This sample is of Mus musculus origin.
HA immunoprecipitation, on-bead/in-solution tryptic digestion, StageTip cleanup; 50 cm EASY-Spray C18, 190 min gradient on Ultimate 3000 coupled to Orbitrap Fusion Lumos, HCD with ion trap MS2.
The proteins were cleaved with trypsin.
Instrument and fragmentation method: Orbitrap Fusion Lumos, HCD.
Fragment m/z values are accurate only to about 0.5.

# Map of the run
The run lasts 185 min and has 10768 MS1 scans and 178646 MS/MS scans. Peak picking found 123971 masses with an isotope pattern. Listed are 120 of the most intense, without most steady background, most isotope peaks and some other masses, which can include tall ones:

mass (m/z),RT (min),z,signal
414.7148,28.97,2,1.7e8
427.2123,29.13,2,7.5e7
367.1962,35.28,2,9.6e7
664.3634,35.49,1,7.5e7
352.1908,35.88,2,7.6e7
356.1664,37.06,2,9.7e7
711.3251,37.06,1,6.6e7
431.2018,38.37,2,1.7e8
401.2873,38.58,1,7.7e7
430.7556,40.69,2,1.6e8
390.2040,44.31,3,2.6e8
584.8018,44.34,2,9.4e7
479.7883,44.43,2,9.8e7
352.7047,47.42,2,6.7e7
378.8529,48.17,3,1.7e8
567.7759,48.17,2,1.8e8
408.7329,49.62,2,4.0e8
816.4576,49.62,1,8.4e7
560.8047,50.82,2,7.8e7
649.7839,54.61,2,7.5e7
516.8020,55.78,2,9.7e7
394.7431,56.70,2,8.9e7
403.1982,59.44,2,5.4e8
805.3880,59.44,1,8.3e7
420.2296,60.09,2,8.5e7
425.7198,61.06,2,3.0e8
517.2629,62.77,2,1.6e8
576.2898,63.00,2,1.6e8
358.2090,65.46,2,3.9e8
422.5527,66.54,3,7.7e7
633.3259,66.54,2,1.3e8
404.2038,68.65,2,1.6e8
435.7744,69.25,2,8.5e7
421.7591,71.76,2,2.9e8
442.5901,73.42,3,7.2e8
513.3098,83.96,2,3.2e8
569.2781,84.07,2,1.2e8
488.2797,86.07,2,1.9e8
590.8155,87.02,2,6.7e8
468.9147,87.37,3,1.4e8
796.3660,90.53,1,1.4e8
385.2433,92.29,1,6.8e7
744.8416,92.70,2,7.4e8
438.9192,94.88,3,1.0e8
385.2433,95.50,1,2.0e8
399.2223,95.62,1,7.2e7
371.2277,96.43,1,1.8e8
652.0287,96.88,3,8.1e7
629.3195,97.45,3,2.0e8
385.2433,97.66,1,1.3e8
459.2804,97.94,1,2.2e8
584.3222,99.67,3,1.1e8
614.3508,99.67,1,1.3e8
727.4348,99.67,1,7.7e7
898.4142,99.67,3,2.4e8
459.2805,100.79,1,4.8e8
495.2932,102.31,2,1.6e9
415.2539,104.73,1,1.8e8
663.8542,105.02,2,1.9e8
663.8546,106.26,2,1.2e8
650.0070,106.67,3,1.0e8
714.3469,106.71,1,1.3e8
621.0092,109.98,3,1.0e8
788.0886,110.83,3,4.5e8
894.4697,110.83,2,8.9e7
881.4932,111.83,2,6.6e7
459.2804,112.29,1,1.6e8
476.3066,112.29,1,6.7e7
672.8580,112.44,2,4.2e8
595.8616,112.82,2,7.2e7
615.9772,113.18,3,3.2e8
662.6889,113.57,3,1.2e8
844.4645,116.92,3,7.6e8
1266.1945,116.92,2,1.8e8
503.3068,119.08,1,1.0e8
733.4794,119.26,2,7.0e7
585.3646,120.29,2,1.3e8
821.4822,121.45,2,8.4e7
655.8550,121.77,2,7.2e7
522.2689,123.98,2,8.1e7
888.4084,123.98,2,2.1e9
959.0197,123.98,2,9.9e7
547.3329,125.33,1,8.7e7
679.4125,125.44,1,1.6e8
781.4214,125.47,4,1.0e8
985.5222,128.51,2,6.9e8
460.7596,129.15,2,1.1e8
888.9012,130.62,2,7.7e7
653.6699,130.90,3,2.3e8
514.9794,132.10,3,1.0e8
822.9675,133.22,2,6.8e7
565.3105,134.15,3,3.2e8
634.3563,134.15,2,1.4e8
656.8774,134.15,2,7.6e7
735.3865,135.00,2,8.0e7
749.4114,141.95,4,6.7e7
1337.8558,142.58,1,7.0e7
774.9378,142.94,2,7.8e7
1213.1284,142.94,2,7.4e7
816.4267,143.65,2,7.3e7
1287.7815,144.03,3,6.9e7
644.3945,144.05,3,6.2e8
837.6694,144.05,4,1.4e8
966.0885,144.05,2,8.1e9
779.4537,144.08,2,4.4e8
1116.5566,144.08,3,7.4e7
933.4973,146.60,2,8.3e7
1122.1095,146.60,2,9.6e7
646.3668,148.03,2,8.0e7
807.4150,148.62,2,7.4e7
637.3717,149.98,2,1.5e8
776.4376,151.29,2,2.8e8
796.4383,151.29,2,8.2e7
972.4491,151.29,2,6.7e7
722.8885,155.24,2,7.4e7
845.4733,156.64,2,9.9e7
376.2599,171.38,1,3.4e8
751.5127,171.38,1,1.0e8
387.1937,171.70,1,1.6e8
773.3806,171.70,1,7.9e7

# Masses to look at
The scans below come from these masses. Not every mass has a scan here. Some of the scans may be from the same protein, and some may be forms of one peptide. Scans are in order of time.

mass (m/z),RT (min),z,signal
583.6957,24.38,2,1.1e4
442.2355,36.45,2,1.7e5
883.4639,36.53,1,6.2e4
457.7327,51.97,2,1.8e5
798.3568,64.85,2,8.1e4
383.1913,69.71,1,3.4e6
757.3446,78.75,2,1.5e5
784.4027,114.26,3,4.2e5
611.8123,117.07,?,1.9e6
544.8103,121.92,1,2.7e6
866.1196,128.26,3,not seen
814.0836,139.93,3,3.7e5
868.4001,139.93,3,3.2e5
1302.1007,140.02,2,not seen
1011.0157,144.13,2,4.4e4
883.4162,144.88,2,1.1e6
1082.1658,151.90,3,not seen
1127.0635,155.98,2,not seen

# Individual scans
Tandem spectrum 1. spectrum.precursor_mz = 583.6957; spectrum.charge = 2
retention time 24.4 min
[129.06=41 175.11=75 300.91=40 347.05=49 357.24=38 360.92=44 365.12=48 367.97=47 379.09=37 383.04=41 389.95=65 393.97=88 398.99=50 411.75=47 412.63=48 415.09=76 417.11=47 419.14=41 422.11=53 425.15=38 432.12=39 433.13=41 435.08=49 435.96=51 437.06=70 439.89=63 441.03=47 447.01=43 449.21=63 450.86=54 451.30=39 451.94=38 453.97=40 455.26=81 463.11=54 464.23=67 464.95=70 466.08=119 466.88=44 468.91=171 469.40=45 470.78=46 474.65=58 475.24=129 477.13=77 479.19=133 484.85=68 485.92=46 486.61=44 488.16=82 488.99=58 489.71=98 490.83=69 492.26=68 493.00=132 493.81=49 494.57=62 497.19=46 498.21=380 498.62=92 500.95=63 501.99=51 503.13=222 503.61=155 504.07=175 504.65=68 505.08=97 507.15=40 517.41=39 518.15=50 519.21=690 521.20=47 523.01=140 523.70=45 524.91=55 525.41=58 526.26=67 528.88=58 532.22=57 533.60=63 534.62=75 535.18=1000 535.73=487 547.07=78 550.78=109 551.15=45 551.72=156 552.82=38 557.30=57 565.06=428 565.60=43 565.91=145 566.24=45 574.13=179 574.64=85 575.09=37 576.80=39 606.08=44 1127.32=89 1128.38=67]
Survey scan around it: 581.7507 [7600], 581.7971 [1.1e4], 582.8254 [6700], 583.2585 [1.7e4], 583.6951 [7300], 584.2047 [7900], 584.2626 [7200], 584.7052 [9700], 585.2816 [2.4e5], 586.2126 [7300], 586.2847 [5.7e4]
Likeliest peptide: no confident match

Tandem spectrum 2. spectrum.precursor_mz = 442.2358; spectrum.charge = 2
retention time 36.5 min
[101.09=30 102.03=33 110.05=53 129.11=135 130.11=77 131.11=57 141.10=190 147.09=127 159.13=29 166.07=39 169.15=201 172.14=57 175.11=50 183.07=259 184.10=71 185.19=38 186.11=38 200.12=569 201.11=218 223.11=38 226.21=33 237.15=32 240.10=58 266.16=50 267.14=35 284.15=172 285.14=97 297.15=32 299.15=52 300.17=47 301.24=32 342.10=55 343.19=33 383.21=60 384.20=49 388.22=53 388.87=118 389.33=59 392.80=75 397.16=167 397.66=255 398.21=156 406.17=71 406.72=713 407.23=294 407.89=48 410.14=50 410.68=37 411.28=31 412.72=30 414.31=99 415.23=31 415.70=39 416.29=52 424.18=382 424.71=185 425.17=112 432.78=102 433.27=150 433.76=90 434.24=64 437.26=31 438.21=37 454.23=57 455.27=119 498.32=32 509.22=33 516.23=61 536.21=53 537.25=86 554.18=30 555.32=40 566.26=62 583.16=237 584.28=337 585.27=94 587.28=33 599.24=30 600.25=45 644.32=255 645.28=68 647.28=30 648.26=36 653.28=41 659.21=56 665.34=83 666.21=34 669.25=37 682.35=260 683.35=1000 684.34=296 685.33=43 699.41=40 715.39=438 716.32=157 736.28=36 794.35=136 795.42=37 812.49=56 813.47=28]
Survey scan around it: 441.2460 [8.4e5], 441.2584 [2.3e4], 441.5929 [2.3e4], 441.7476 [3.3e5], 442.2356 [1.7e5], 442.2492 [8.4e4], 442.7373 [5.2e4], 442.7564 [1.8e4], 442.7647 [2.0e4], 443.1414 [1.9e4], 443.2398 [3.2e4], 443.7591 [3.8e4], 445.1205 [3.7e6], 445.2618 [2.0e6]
Likeliest peptide: APAGASGGPAK (very strong)
Protein: Nucleolar protein 14 (Nop14, Q8R3N1)
Interpreted peaks: 129.11 [y1-H2O] | 141.10 [a2] | 147.09 [y1] | 169.15 [b2] | 200.12 [y2-H2O] | 240.10 [b3] | 406.72 [y10 2+] | 433.27 [p-H2O 2+] | 437.26 [b6-H2O] | 455.27 [b6] | 498.32 [y6-H2O] | 516.23 [y6] | 587.28 [y7] | 644.32 [y8] | 645.28 [y8 iso1] | 648.26 [b9-H2O] | 715.39 [y9] | 716.32 [y9 iso1] | 794.35 [y10-H2O] | 812.49 [y10] | 813.47 [y10 iso1]

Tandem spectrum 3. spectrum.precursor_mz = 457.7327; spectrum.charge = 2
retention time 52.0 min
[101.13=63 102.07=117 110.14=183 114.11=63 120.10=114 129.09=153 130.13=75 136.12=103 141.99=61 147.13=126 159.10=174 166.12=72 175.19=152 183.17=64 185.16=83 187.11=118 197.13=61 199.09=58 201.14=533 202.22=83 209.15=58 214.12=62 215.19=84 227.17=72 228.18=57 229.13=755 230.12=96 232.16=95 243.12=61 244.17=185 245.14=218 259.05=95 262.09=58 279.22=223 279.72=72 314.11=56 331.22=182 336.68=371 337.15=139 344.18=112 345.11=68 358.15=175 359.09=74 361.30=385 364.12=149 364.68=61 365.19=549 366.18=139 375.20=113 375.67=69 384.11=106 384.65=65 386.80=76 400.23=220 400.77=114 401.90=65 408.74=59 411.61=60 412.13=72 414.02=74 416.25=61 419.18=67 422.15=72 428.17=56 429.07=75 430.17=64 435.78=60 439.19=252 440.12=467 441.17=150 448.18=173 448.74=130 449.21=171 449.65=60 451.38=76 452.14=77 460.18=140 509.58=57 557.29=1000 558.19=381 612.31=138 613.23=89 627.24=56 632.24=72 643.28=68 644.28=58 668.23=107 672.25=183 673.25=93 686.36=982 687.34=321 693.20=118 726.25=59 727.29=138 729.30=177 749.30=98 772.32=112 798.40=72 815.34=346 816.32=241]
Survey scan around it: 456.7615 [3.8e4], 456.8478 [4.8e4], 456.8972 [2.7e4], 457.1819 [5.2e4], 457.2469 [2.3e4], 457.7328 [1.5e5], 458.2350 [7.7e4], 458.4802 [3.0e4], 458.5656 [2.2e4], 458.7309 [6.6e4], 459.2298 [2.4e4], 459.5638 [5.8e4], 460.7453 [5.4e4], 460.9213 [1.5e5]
Likeliest peptide: VEEPEGVR (very strong)
Protein: Zinc finger CCHC domain-containing protein 3 (Zcchc3, Q8BPK2)
Interpreted peaks: 175.19 [y1] | 201.14 [a2] | 229.13 [b2] | 279.22 [y5 2+] | 331.22 [y3] | 358.15 [b3] | 448.74 [p-H2O 2+] | 460.18 [y4] | 557.29 [y5] | 558.19 [y5 iso1] | 686.36 [y6] | 687.34 [y6 iso1] | 798.40 [y7-NH3] | 815.34 [y7]

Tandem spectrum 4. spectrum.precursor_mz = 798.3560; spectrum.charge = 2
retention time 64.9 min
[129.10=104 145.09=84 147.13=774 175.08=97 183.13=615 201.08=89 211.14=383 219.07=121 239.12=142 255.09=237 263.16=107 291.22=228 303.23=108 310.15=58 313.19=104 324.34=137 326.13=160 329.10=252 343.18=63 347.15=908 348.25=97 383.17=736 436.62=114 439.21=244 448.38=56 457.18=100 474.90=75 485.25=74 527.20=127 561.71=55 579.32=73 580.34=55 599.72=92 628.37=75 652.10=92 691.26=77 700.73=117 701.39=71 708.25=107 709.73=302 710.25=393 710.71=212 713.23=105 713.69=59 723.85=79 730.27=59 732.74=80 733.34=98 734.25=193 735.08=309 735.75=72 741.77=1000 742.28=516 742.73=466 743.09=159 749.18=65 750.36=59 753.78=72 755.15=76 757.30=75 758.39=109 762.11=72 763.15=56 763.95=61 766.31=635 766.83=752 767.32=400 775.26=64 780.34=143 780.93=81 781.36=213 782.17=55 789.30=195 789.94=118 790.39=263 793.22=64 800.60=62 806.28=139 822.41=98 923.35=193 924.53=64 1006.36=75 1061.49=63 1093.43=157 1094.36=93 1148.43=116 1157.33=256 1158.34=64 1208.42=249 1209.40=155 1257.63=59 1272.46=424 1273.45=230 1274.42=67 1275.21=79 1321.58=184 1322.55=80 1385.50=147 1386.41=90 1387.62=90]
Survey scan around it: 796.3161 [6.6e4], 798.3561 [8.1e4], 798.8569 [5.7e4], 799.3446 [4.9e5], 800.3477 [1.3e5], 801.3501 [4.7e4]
Likeliest peptide: IPIDSM(ox)TNEM(ox)EQR (very strong)
Protein: Integrator complex subunit 7 (Ints7, Q7TQK1)
Interpreted peaks: 175.08 [y1] | 183.13 [a2] | 211.14 [b2] | 303.23 [y2] | 324.34 [b3] | 439.21 [b4] | 579.32 [y4] | 691.26 [y5-NH3] | 708.25 [y5] | 741.77 [y12 2+] | 789.30 [p-H2O 2+] | 822.41 [y6] | 923.35 [y7] | 924.53 [y7 iso1] | 1157.33 [y9] | 1158.34 [y9 iso1] | 1272.46 [y10] | 1273.45 [y10 iso1] | 1385.50 [y11] | 1386.41 [y11 iso1]

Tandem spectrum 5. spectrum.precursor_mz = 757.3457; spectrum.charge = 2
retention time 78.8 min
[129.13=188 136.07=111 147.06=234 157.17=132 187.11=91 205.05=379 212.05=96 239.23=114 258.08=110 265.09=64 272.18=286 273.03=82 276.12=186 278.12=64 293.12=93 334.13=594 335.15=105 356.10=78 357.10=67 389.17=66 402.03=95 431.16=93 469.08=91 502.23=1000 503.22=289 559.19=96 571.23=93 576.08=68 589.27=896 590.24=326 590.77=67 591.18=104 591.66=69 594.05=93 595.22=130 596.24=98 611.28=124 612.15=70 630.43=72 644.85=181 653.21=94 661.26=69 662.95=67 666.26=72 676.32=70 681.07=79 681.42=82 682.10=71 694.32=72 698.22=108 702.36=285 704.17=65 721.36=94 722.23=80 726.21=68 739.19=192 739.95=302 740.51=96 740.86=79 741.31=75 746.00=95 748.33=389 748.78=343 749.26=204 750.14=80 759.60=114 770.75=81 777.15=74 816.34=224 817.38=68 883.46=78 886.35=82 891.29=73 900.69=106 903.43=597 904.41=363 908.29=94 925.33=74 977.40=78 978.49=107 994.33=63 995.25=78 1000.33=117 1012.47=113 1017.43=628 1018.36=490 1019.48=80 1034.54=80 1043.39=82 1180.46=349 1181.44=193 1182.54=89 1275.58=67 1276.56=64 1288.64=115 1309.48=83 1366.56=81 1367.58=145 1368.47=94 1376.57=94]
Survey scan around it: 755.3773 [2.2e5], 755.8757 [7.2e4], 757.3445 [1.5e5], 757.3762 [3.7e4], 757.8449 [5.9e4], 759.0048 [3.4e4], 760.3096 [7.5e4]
Likeliest peptide: FGEYNSNISPEEK (very strong)
Protein: Nucleolar protein 14 (Nop14, Q8R3N1)
Interpreted peaks: 129.13 [y1-H2O] | 136.07 [Y immonium] | 147.06 [y1] | 187.11 [b2-H2O] | 205.05 [b2] | 258.08 [y2-H2O] | 276.12 [y2] | 334.13 [b3] | 502.23 [y4] | 503.22 [y4 iso1] | 571.23 [y5-H2O] | 589.27 [y5] | 590.24 [y5 iso1] | 590.77 [y10 2+] | 611.28 [b5] | 698.22 [b6] | 702.36 [y6] | 748.33 [p-H2O 2+] | 816.34 [y7] | 817.38 [y7 iso1] | 886.35 [y8-NH3] | 903.43 [y8] | 904.41 [y8 iso1] | 908.29 [b8-NH3] | 925.33 [b8] | 994.33 [b9-H2O] | 1012.47 [b9] | 1017.43 [y9] | 1018.36 [y9 iso1] | 1180.46 [y10] | 1181.44 [y10 iso1] | 1309.48 [y11] | 1366.56 [y12] | 1367.58 [b12] | 1368.47 [b12 iso1]

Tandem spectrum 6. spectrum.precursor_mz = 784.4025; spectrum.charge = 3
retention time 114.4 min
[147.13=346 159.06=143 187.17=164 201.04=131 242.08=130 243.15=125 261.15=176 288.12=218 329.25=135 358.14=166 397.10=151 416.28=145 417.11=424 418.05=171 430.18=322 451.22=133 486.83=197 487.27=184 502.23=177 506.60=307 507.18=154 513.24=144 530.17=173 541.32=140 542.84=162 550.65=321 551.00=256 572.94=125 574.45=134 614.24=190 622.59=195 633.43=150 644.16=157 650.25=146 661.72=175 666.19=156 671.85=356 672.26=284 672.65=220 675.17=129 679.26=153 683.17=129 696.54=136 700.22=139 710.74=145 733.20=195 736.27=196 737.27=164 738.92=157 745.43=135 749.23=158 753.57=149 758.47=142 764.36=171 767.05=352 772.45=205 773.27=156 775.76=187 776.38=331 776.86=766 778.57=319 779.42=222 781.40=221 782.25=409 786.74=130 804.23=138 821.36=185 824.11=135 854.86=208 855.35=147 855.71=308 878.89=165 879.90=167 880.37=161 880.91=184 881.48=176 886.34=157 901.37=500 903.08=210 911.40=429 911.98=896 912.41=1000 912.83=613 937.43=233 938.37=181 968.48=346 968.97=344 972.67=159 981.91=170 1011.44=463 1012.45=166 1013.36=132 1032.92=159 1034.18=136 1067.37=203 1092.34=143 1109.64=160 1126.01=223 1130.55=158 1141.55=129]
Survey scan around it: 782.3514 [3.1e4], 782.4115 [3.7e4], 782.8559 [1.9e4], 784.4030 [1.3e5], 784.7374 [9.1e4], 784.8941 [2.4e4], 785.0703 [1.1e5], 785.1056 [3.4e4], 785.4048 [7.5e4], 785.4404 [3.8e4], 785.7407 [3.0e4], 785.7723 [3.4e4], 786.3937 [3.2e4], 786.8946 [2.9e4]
Likeliest peptide: TGEEINFGM(ox)LITKPASEGATLR (very strong)
Protein: Double-strand break repair protein MRE11 (Mre11, Q61216)
Interpreted peaks: 159.06 [b2] | 288.12 [y2 or b3] | 417.11 [b4] | 502.23 [y14 3+ or a5] | 530.17 [b5] | 622.59 [y12 2+] | 644.16 [b6] | 661.72 [b12 2+] | 733.20 [y7] | 778.57 [p-H2O 3+] | 804.23 [y8] | 901.37 [y9] | 911.40 [y17 2+] | 968.48 [y18 2+] | 981.91 [b19 2+] | 1032.92 [y19 2+ or b20 2+] | 1130.55 [y11]

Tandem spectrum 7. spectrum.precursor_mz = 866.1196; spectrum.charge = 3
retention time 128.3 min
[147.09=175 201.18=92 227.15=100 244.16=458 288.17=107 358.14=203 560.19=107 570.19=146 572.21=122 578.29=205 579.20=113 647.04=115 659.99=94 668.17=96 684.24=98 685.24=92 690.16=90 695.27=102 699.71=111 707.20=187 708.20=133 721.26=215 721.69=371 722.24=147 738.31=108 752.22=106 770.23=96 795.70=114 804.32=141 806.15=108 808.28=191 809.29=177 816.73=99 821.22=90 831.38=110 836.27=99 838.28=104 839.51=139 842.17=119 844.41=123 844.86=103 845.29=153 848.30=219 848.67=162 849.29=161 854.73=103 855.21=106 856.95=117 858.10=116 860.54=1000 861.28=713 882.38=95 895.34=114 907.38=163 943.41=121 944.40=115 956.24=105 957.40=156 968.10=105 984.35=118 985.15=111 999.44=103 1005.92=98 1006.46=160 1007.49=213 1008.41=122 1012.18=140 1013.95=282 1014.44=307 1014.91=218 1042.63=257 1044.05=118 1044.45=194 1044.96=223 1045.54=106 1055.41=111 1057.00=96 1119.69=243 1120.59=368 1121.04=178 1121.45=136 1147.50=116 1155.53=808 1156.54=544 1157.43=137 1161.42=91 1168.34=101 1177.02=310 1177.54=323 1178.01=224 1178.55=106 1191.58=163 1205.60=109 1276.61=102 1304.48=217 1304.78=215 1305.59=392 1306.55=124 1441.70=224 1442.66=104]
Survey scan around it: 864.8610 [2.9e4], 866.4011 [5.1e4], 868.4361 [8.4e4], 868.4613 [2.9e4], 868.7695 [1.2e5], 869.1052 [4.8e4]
Likeliest peptide: RFFIEDVVLANHPNLFNPDNPK (very strong)
Protein: Double-strand break repair protein MRE11 (Mre11, Q61216)
Interpreted peaks: 147.09 [y1] | 244.16 [y2] | 358.14 [y3] | 570.19 [y5] | 578.29 [y10 2+] | 647.04 [y11 2+] | 684.24 [y6] | 721.69 [b12 2+] | 808.28 [b6] | 831.38 [y7] | 907.38 [b7] | 944.40 [y8] | 1006.46 [b8] | 1014.44 [b17 2+] | 1147.50 [y20 2+] | 1155.53 [y10] | 1156.54 [y10 iso1] | 1177.54 [b20 2+] | 1441.70 [b12] | 1442.66 [b12 iso1]

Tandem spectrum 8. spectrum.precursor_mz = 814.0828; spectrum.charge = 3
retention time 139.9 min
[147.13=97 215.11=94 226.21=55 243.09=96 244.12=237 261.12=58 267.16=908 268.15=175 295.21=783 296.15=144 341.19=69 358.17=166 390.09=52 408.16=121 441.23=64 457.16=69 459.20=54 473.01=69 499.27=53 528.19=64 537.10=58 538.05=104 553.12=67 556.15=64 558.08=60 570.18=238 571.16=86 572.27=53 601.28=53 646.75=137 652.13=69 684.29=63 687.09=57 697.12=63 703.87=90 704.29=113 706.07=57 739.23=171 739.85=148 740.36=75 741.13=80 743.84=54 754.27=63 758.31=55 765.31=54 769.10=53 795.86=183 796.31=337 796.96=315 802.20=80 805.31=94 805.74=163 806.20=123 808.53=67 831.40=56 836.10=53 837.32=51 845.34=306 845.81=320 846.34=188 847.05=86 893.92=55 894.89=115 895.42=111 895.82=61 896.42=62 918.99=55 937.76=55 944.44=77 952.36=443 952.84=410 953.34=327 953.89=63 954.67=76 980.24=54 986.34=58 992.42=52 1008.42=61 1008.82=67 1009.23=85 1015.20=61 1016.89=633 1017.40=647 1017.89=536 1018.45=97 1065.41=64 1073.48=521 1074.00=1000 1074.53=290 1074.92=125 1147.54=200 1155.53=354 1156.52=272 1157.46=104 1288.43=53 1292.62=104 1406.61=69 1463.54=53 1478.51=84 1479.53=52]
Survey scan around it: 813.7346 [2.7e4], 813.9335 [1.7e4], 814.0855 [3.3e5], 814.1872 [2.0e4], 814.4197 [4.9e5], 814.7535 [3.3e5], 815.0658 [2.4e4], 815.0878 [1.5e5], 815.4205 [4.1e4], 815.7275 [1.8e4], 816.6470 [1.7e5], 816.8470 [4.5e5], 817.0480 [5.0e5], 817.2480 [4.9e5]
Compared with scan 7, the neutral mass is about 156.11 Da lighter. Shared peaks include that scan's y2, y3, y5, y6, y7, y8, y10 and y11 2+. Moved by the same mass: scan 7's b6 to 652.13 (b5 here).
Likeliest peptide: FFIEDVVLANHPNLFNPDNPK (very strong)
Protein: Double-strand break repair protein MRE11 (Mre11, Q61216)
Interpreted peaks: 147.13 [y1] | 226.21 [y2-H2O] | 244.12 [y2] | 267.16 [a2] | 295.21 [b2] | 341.19 [y3-NH3] | 358.17 [y3] | 390.09 [b3-H2O] | 408.16 [b3] | 537.10 [b4] | 570.18 [y5] | 571.16 [y5 iso1] | 646.75 [y11 2+] | 652.13 [b5] | 684.29 [y6] | 704.29 [y12 2+] | 739.23 [y13 2+] | 795.86 [y14 2+] | 805.74 [b14 2+] | 831.40 [y7] | 845.81 [y15 2+] | 894.89 [y16 2+] | 944.44 [y8] | 952.36 [y17 2+] | 1017.40 [y18 2+] | 1074.00 [y19 2+] | 1147.54 [b20 2+ or y20 2+] | 1155.53 [y10] | 1156.52 [y10 iso1] | 1292.62 [y11] | 1406.61 [y12]

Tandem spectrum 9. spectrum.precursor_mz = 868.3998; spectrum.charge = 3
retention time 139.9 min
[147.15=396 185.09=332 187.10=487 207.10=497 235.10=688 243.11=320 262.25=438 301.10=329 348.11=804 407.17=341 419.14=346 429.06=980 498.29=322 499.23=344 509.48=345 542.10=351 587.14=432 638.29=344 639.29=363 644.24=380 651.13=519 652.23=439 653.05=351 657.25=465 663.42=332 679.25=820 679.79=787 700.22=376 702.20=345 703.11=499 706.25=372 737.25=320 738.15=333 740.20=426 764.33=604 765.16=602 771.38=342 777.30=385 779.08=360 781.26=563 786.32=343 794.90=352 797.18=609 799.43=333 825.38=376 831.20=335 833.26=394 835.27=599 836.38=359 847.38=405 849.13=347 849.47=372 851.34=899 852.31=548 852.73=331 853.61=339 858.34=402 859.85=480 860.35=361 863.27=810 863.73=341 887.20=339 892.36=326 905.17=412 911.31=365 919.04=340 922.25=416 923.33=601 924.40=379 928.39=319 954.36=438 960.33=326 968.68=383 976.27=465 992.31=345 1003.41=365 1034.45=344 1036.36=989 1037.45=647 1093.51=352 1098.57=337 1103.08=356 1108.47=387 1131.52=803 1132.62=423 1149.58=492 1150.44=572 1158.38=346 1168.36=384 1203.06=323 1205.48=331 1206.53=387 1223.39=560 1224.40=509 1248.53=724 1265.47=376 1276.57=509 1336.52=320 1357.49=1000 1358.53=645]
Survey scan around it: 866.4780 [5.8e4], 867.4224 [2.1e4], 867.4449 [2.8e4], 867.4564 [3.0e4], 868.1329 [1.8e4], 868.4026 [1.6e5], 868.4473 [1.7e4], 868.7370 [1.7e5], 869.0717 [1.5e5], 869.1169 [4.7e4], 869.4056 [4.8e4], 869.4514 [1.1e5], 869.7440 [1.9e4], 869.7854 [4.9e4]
Likeliest peptide: SFLADAGYGEQELDANSALM(ox)ELDK (very strong)
Protein: Integrator complex subunit 7 (Ints7, Q7TQK1)
Interpreted peaks: 147.15 [y1] | 207.10 [a2] | 235.10 [b2] | 348.11 [b3] | 419.14 [b4] | 651.13 [y5] | 764.33 [y6] | 825.38 [b8] | 835.27 [y7] | 836.38 [y7 iso1] | 922.25 [y8] | 1036.36 [y9] | 1037.45 [y9 iso1]

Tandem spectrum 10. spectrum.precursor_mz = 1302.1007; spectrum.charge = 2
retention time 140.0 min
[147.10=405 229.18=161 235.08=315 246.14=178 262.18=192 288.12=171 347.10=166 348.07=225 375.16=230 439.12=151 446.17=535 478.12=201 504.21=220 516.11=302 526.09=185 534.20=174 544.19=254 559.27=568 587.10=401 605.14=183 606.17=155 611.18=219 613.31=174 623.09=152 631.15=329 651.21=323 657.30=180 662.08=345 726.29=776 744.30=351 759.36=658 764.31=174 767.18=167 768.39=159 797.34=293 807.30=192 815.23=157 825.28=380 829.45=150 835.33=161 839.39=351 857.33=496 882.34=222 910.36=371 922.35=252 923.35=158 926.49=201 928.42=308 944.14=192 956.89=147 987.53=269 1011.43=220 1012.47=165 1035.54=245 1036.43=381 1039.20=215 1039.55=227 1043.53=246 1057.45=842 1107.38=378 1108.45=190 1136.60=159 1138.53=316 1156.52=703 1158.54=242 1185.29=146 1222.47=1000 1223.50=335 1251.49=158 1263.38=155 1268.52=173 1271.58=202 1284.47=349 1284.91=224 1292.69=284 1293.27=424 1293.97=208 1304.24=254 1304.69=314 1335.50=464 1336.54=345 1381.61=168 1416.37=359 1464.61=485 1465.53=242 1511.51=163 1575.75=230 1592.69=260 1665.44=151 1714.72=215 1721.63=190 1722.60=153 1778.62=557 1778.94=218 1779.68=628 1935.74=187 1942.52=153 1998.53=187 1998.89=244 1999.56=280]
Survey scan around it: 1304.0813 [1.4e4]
The same neutral mass as scan 9, in a different charge state and at about the same time. Shared peaks include scan 9's b3, b8, y1, y5, y6, y7, y8 and y9.
Likeliest peptide: SFLADAGYGEQELDANSALM(ox)ELDK (very strong)
Protein: Integrator complex subunit 7 (Ints7, Q7TQK1)
Interpreted peaks: 147.10 [y1] | 235.08 [b2] | 262.18 [y2] | 348.07 [b3] | 375.16 [y3] | 504.21 [y4] | 516.11 [b5-H2O] | 534.20 [b5] | 587.10 [b6-H2O] | 605.14 [b6] | 651.21 [y5] | 662.08 [b7] | 764.31 [y6] | 797.34 [a8] | 807.30 [b8-H2O] | 825.28 [b8] | 835.33 [y7] | 882.34 [b9] | 922.35 [y8] | 923.35 [y8 iso1] | 1011.43 [b10] | 1012.47 [b10 iso1] | 1035.54 [y19 2+] | 1036.43 [y9] | 1107.38 [y10] | 1108.45 [y10 iso1] | 1185.29 [y22 2+] | 1222.47 [y11] | 1223.50 [y11 iso1] | 1251.49 [b12-NH3] | 1268.52 [b12] | 1293.27 [p-H2O 2+] | 1335.50 [y12] | 1336.54 [y12 iso1] | 1381.61 [b13] | 1464.61 [y13] | 1465.53 [y13 iso1] | 1592.69 [y14] | 1721.63 [y15] | 1722.60 [y15 iso1] | 1778.62 [y16] | 1935.74 [b19-NH3] | 1998.89 [y18]

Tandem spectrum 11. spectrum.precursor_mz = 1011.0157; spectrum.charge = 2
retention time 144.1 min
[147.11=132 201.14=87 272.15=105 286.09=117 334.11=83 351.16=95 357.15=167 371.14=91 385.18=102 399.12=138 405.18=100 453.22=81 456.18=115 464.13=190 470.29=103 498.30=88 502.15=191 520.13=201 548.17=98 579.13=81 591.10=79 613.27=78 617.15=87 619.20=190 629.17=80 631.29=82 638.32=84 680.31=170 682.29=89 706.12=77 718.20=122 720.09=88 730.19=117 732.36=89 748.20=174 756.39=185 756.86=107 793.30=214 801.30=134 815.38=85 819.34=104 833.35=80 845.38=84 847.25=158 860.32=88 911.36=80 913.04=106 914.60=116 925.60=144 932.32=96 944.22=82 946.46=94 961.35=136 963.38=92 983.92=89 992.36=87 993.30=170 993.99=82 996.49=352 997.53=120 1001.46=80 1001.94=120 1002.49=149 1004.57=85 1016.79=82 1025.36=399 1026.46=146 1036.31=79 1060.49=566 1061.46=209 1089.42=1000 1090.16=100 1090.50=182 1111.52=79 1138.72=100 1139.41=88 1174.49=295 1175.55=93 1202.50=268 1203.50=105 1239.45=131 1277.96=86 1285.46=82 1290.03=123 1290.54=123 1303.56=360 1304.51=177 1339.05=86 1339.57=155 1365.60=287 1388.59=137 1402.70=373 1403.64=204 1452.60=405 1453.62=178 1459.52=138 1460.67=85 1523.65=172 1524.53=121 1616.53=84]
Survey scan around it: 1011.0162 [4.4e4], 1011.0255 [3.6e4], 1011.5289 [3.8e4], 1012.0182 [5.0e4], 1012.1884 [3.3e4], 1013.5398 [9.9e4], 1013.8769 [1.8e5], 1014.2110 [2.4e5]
Likeliest peptide: YGLADVVENPGIITDIGM(ox)K (very strong)
Protein: F-box only protein 38 (Fbxo38, Q8BMI0)
Interpreted peaks: 147.11 [y1] | 334.11 [b3] | 351.16 [y3] | 405.18 [b4] | 464.13 [y4] | 502.15 [b5-H2O] | 520.13 [b5] | 579.13 [y5] | 591.10 [a6] | 619.20 [b6] | 680.31 [y6] | 718.20 [b7] | 793.30 [y7] | 819.34 [a8] | 847.25 [b8] | 961.35 [b9] | 963.38 [y9] | 1001.94 [p-H2O 2+] | 1060.49 [y10] | 1061.46 [y10 iso1] | 1174.49 [y11] | 1175.55 [y11 iso1] | 1303.56 [y12] | 1304.51 [y12 iso1] | 1402.70 [y13] | 1403.64 [y13 iso1]

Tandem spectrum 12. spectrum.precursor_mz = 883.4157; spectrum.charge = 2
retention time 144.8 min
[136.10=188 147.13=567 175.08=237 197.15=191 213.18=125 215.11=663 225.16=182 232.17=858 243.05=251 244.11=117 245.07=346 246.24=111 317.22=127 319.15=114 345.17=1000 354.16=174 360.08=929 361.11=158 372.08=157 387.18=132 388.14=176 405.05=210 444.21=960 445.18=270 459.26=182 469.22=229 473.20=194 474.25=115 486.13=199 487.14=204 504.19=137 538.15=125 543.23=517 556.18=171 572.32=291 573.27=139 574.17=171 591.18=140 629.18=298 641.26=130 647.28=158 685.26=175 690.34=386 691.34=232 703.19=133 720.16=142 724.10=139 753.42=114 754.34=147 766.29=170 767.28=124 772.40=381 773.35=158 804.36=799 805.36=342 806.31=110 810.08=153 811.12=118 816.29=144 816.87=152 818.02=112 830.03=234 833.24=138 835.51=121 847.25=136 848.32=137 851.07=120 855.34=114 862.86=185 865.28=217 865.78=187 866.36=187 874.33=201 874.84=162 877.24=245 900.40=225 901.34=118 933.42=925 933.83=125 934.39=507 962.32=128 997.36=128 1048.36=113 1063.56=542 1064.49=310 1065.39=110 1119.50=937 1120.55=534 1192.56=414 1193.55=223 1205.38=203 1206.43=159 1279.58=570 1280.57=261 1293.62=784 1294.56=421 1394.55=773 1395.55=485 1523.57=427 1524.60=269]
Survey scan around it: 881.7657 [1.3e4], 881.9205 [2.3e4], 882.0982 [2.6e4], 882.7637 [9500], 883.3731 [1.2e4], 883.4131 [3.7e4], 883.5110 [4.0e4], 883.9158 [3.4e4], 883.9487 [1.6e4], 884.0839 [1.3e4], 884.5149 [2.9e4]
Likeliest peptide: ELEDC(cam)WENFVVLGR (very strong)
Protein: Zinc finger CCHC domain-containing protein 3 (Zcchc3, Q8BPK2)
Interpreted peaks: 175.08 [y1] | 215.11 [a2] | 232.17 [y2] | 243.05 [b2] | 345.17 [y3] | 354.16 [b3-H2O] | 372.08 [b3] | 444.21 [y4] | 445.18 [y4 iso1] | 487.14 [b4] | 543.23 [y5] | 629.18 [b5-H2O] | 647.28 [b5] | 690.34 [y6] | 804.36 [y7] | 805.36 [y7 iso1] | 833.24 [b6] | 874.33 [p-H2O 2+] | 933.42 [y8] | 962.32 [b7] | 1048.36 [a8] | 1119.50 [y9] | 1120.55 [y9 iso1] | 1205.38 [b9-H2O] | 1206.43 [b9-H2O iso1] | 1279.58 [y10] | 1280.57 [y10 iso1] | 1394.55 [y11] | 1395.55 [y11 iso1] | 1523.57 [y12] | 1524.60 [y12 iso1]

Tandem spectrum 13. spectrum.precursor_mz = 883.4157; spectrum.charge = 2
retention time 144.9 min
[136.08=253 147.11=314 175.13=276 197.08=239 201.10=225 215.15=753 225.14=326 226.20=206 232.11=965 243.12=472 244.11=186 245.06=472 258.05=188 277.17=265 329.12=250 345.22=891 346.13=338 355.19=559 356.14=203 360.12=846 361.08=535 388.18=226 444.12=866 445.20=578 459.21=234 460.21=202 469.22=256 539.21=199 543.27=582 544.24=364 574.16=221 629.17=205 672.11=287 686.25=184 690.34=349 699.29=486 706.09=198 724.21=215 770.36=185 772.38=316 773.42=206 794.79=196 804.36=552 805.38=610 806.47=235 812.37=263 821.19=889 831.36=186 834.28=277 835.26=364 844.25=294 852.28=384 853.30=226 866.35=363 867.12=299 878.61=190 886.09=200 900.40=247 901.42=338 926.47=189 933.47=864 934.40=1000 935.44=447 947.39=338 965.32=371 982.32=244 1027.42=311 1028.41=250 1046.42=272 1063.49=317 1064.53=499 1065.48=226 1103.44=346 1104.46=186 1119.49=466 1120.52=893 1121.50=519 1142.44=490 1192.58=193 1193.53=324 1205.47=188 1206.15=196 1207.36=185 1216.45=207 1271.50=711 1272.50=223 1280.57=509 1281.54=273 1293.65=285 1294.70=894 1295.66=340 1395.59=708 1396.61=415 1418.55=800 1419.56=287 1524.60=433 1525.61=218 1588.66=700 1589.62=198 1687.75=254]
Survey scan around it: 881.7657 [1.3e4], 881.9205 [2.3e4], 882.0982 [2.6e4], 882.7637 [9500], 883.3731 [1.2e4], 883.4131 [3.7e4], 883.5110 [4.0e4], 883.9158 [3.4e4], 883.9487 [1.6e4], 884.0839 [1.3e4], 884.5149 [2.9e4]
Same precursor as scan 12 and at about the same time. Recurring here: scan 12's y2, y3, y4, y5, y6, y7, y8 and y9.
Likeliest peptide: ELEDC(cam)WENFVVLGR (very strong)
Protein: Zinc finger CCHC domain-containing protein 3 (Zcchc3, Q8BPK2)
Interpreted peaks: 175.13 [y1] | 215.15 [a2] | 225.14 [b2-H2O] | 232.11 [y2] | 243.12 [b2] | 345.22 [y3] | 444.12 [y4] | 459.21 [a4] | 469.22 [b4-H2O] | 543.27 [y5] | 629.17 [b5-H2O] | 690.34 [y6] | 804.36 [y7] | 933.47 [y8] | 1119.49 [y9] | 1205.47 [b9-H2O]

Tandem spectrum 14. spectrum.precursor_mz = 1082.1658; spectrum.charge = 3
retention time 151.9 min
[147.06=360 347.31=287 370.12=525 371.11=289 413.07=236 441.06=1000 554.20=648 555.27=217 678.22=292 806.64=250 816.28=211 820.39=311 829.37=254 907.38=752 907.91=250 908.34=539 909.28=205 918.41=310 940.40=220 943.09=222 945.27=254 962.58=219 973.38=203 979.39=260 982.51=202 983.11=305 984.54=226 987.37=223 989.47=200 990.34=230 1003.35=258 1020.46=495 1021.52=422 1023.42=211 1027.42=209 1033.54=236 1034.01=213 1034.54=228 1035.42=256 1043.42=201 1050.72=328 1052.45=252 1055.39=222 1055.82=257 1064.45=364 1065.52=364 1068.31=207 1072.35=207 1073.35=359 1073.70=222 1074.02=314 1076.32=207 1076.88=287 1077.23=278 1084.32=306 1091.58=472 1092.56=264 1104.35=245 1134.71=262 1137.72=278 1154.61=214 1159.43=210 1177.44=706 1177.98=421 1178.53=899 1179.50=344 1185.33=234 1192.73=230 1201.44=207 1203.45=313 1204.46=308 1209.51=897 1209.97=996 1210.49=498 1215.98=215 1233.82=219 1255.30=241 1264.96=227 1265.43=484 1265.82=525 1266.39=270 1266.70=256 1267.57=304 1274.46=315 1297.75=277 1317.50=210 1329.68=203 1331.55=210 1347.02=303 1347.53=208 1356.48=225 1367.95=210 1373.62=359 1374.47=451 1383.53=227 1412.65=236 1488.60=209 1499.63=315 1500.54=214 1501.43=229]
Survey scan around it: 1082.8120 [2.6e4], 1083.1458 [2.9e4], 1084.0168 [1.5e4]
Likeliest peptide: EFSHAEQC(cam)LTGLQEDSFSSALSC(cam)IAESLK (very strong)
Protein: Integrator complex subunit 7 (Ints7, Q7TQK1)
Interpreted peaks: 147.06 [y1] | 347.31 [y3] | 554.20 [b5-H2O] | 555.27 [b5-H2O iso1] | 816.28 [b14 2+] | 820.39 [y7] | 829.37 [b7] | 907.38 [y8] | 907.91 [b16-H2O 2+] | 989.47 [b8] | 990.34 [b17 2+ or y27 3+] | 1020.46 [y9] | 1034.01 [b18 2+] | 1076.32 [p-H2O 3+] | 1091.58 [y10] | 1092.56 [y10 iso1] | 1178.53 [y11] | 1179.50 [y11 iso1] | 1203.45 [b10] | 1373.62 [b12] | 1412.65 [y13] | 1499.63 [y14] | 1500.54 [y14 iso1]

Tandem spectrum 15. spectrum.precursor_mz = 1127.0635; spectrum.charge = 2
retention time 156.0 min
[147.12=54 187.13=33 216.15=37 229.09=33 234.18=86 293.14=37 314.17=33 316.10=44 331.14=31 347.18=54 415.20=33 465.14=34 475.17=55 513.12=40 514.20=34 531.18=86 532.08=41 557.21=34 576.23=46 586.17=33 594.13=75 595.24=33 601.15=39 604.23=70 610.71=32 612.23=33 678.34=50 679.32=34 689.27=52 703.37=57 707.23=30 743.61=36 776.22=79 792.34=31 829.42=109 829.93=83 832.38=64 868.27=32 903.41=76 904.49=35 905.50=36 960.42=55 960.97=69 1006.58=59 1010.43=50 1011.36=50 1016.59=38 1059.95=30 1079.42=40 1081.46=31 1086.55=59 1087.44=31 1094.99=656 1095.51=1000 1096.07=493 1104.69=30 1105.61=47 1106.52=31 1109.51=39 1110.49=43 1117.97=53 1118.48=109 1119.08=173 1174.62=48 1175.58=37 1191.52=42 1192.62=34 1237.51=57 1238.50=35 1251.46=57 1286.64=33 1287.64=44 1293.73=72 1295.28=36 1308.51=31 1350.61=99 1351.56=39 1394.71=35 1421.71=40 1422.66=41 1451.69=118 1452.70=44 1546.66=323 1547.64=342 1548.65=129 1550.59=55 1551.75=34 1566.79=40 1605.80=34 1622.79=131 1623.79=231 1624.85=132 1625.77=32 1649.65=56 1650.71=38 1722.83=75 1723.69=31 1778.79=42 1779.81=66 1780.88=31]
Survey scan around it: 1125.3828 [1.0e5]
Likeliest peptide: AM(ox)DFDRDVLSALAEVEQLSK (strong)
Protein: Laminin subunit beta-1 (Lamb1, P02469)
Interpreted peaks: 147.12 [y1] | 216.15 [y2-H2O] | 234.18 [y2] | 316.10 [b3-H2O] | 347.18 [y3] | 475.17 [y4] | 604.23 [y5] | 703.37 [y6] | 829.42 [y15 2+] | 832.38 [y7] | 903.41 [y8] | 904.49 [y8 iso1] | 1016.59 [y9] | 1079.42 [b9] | 1174.62 [y11] | 1175.58 [y11 iso1] | 1237.51 [b11] | 1238.50 [b11 iso1] | 1287.64 [y12] | 1350.61 [b12] | 1351.56 [b12 iso1] | 1421.71 [b13] | 1422.66 [b13 iso1] | 1550.59 [b14] | 1551.75 [b14 iso1] | 1649.65 [b15] | 1650.71 [b15 iso1] | 1778.79 [b16]

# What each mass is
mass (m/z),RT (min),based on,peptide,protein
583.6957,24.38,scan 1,unknown,-
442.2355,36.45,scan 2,APAGASGGPAK,Nop14
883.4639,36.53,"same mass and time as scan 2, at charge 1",APAGASGGPAK,Nop14
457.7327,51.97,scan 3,VEEPEGVR,Zcchc3
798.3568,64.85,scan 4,IPIDSM(ox)TNEM(ox)EQR,Ints7
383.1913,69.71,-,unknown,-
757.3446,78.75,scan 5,FGEYNSNISPEEK,Nop14
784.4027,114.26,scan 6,TGEEINFGM(ox)LITKPASEGATLR,Mre11
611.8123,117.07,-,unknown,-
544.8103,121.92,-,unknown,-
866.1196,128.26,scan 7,RFFIEDVVLANHPNLFNPDNPK,Mre11
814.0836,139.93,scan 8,FFIEDVVLANHPNLFNPDNPK,Mre11
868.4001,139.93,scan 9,SFLADAGYGEQELDANSALM(ox)ELDK,Ints7
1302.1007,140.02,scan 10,SFLADAGYGEQELDANSALM(ox)ELDK,Ints7
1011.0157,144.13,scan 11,YGLADVVENPGIITDIGM(ox)K,Fbxo38
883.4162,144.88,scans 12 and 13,ELEDC(cam)WENFVVLGR,Zcchc3
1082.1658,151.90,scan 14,EFSHAEQC(cam)LTGLQEDSFSSALSC(cam)IAESLK,Ints7
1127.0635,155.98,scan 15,AM(ox)DFDRDVLSALAEVEQLSK,Lamb1

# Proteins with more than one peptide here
- Scans 2 and 5: 2 peptides of Nucleolar protein 14 (Nop14, Q8R3N1). These scans cover residues 16-26 and 88-100 of its 860 residues.
- Scans 3, 12 and 13: 2 peptides of Zinc finger CCHC domain-containing protein 3 (Zcchc3, Q8BPK2). These scans cover residues 28-35 and 231-244 of its 400 residues.
- Scans 4, 9, 10 and 14: 3 peptides of Integrator complex subunit 7 (Ints7, Q7TQK1). These scans cover residues 8-31, 567-595 and 868-880 of its 966 residues.
- Scans 6, 7 and 8: 3 peptides of Double-strand break repair protein MRE11 (Mre11, Q61216). These scans cover residues 306-327 and 408-429 of its 706 residues.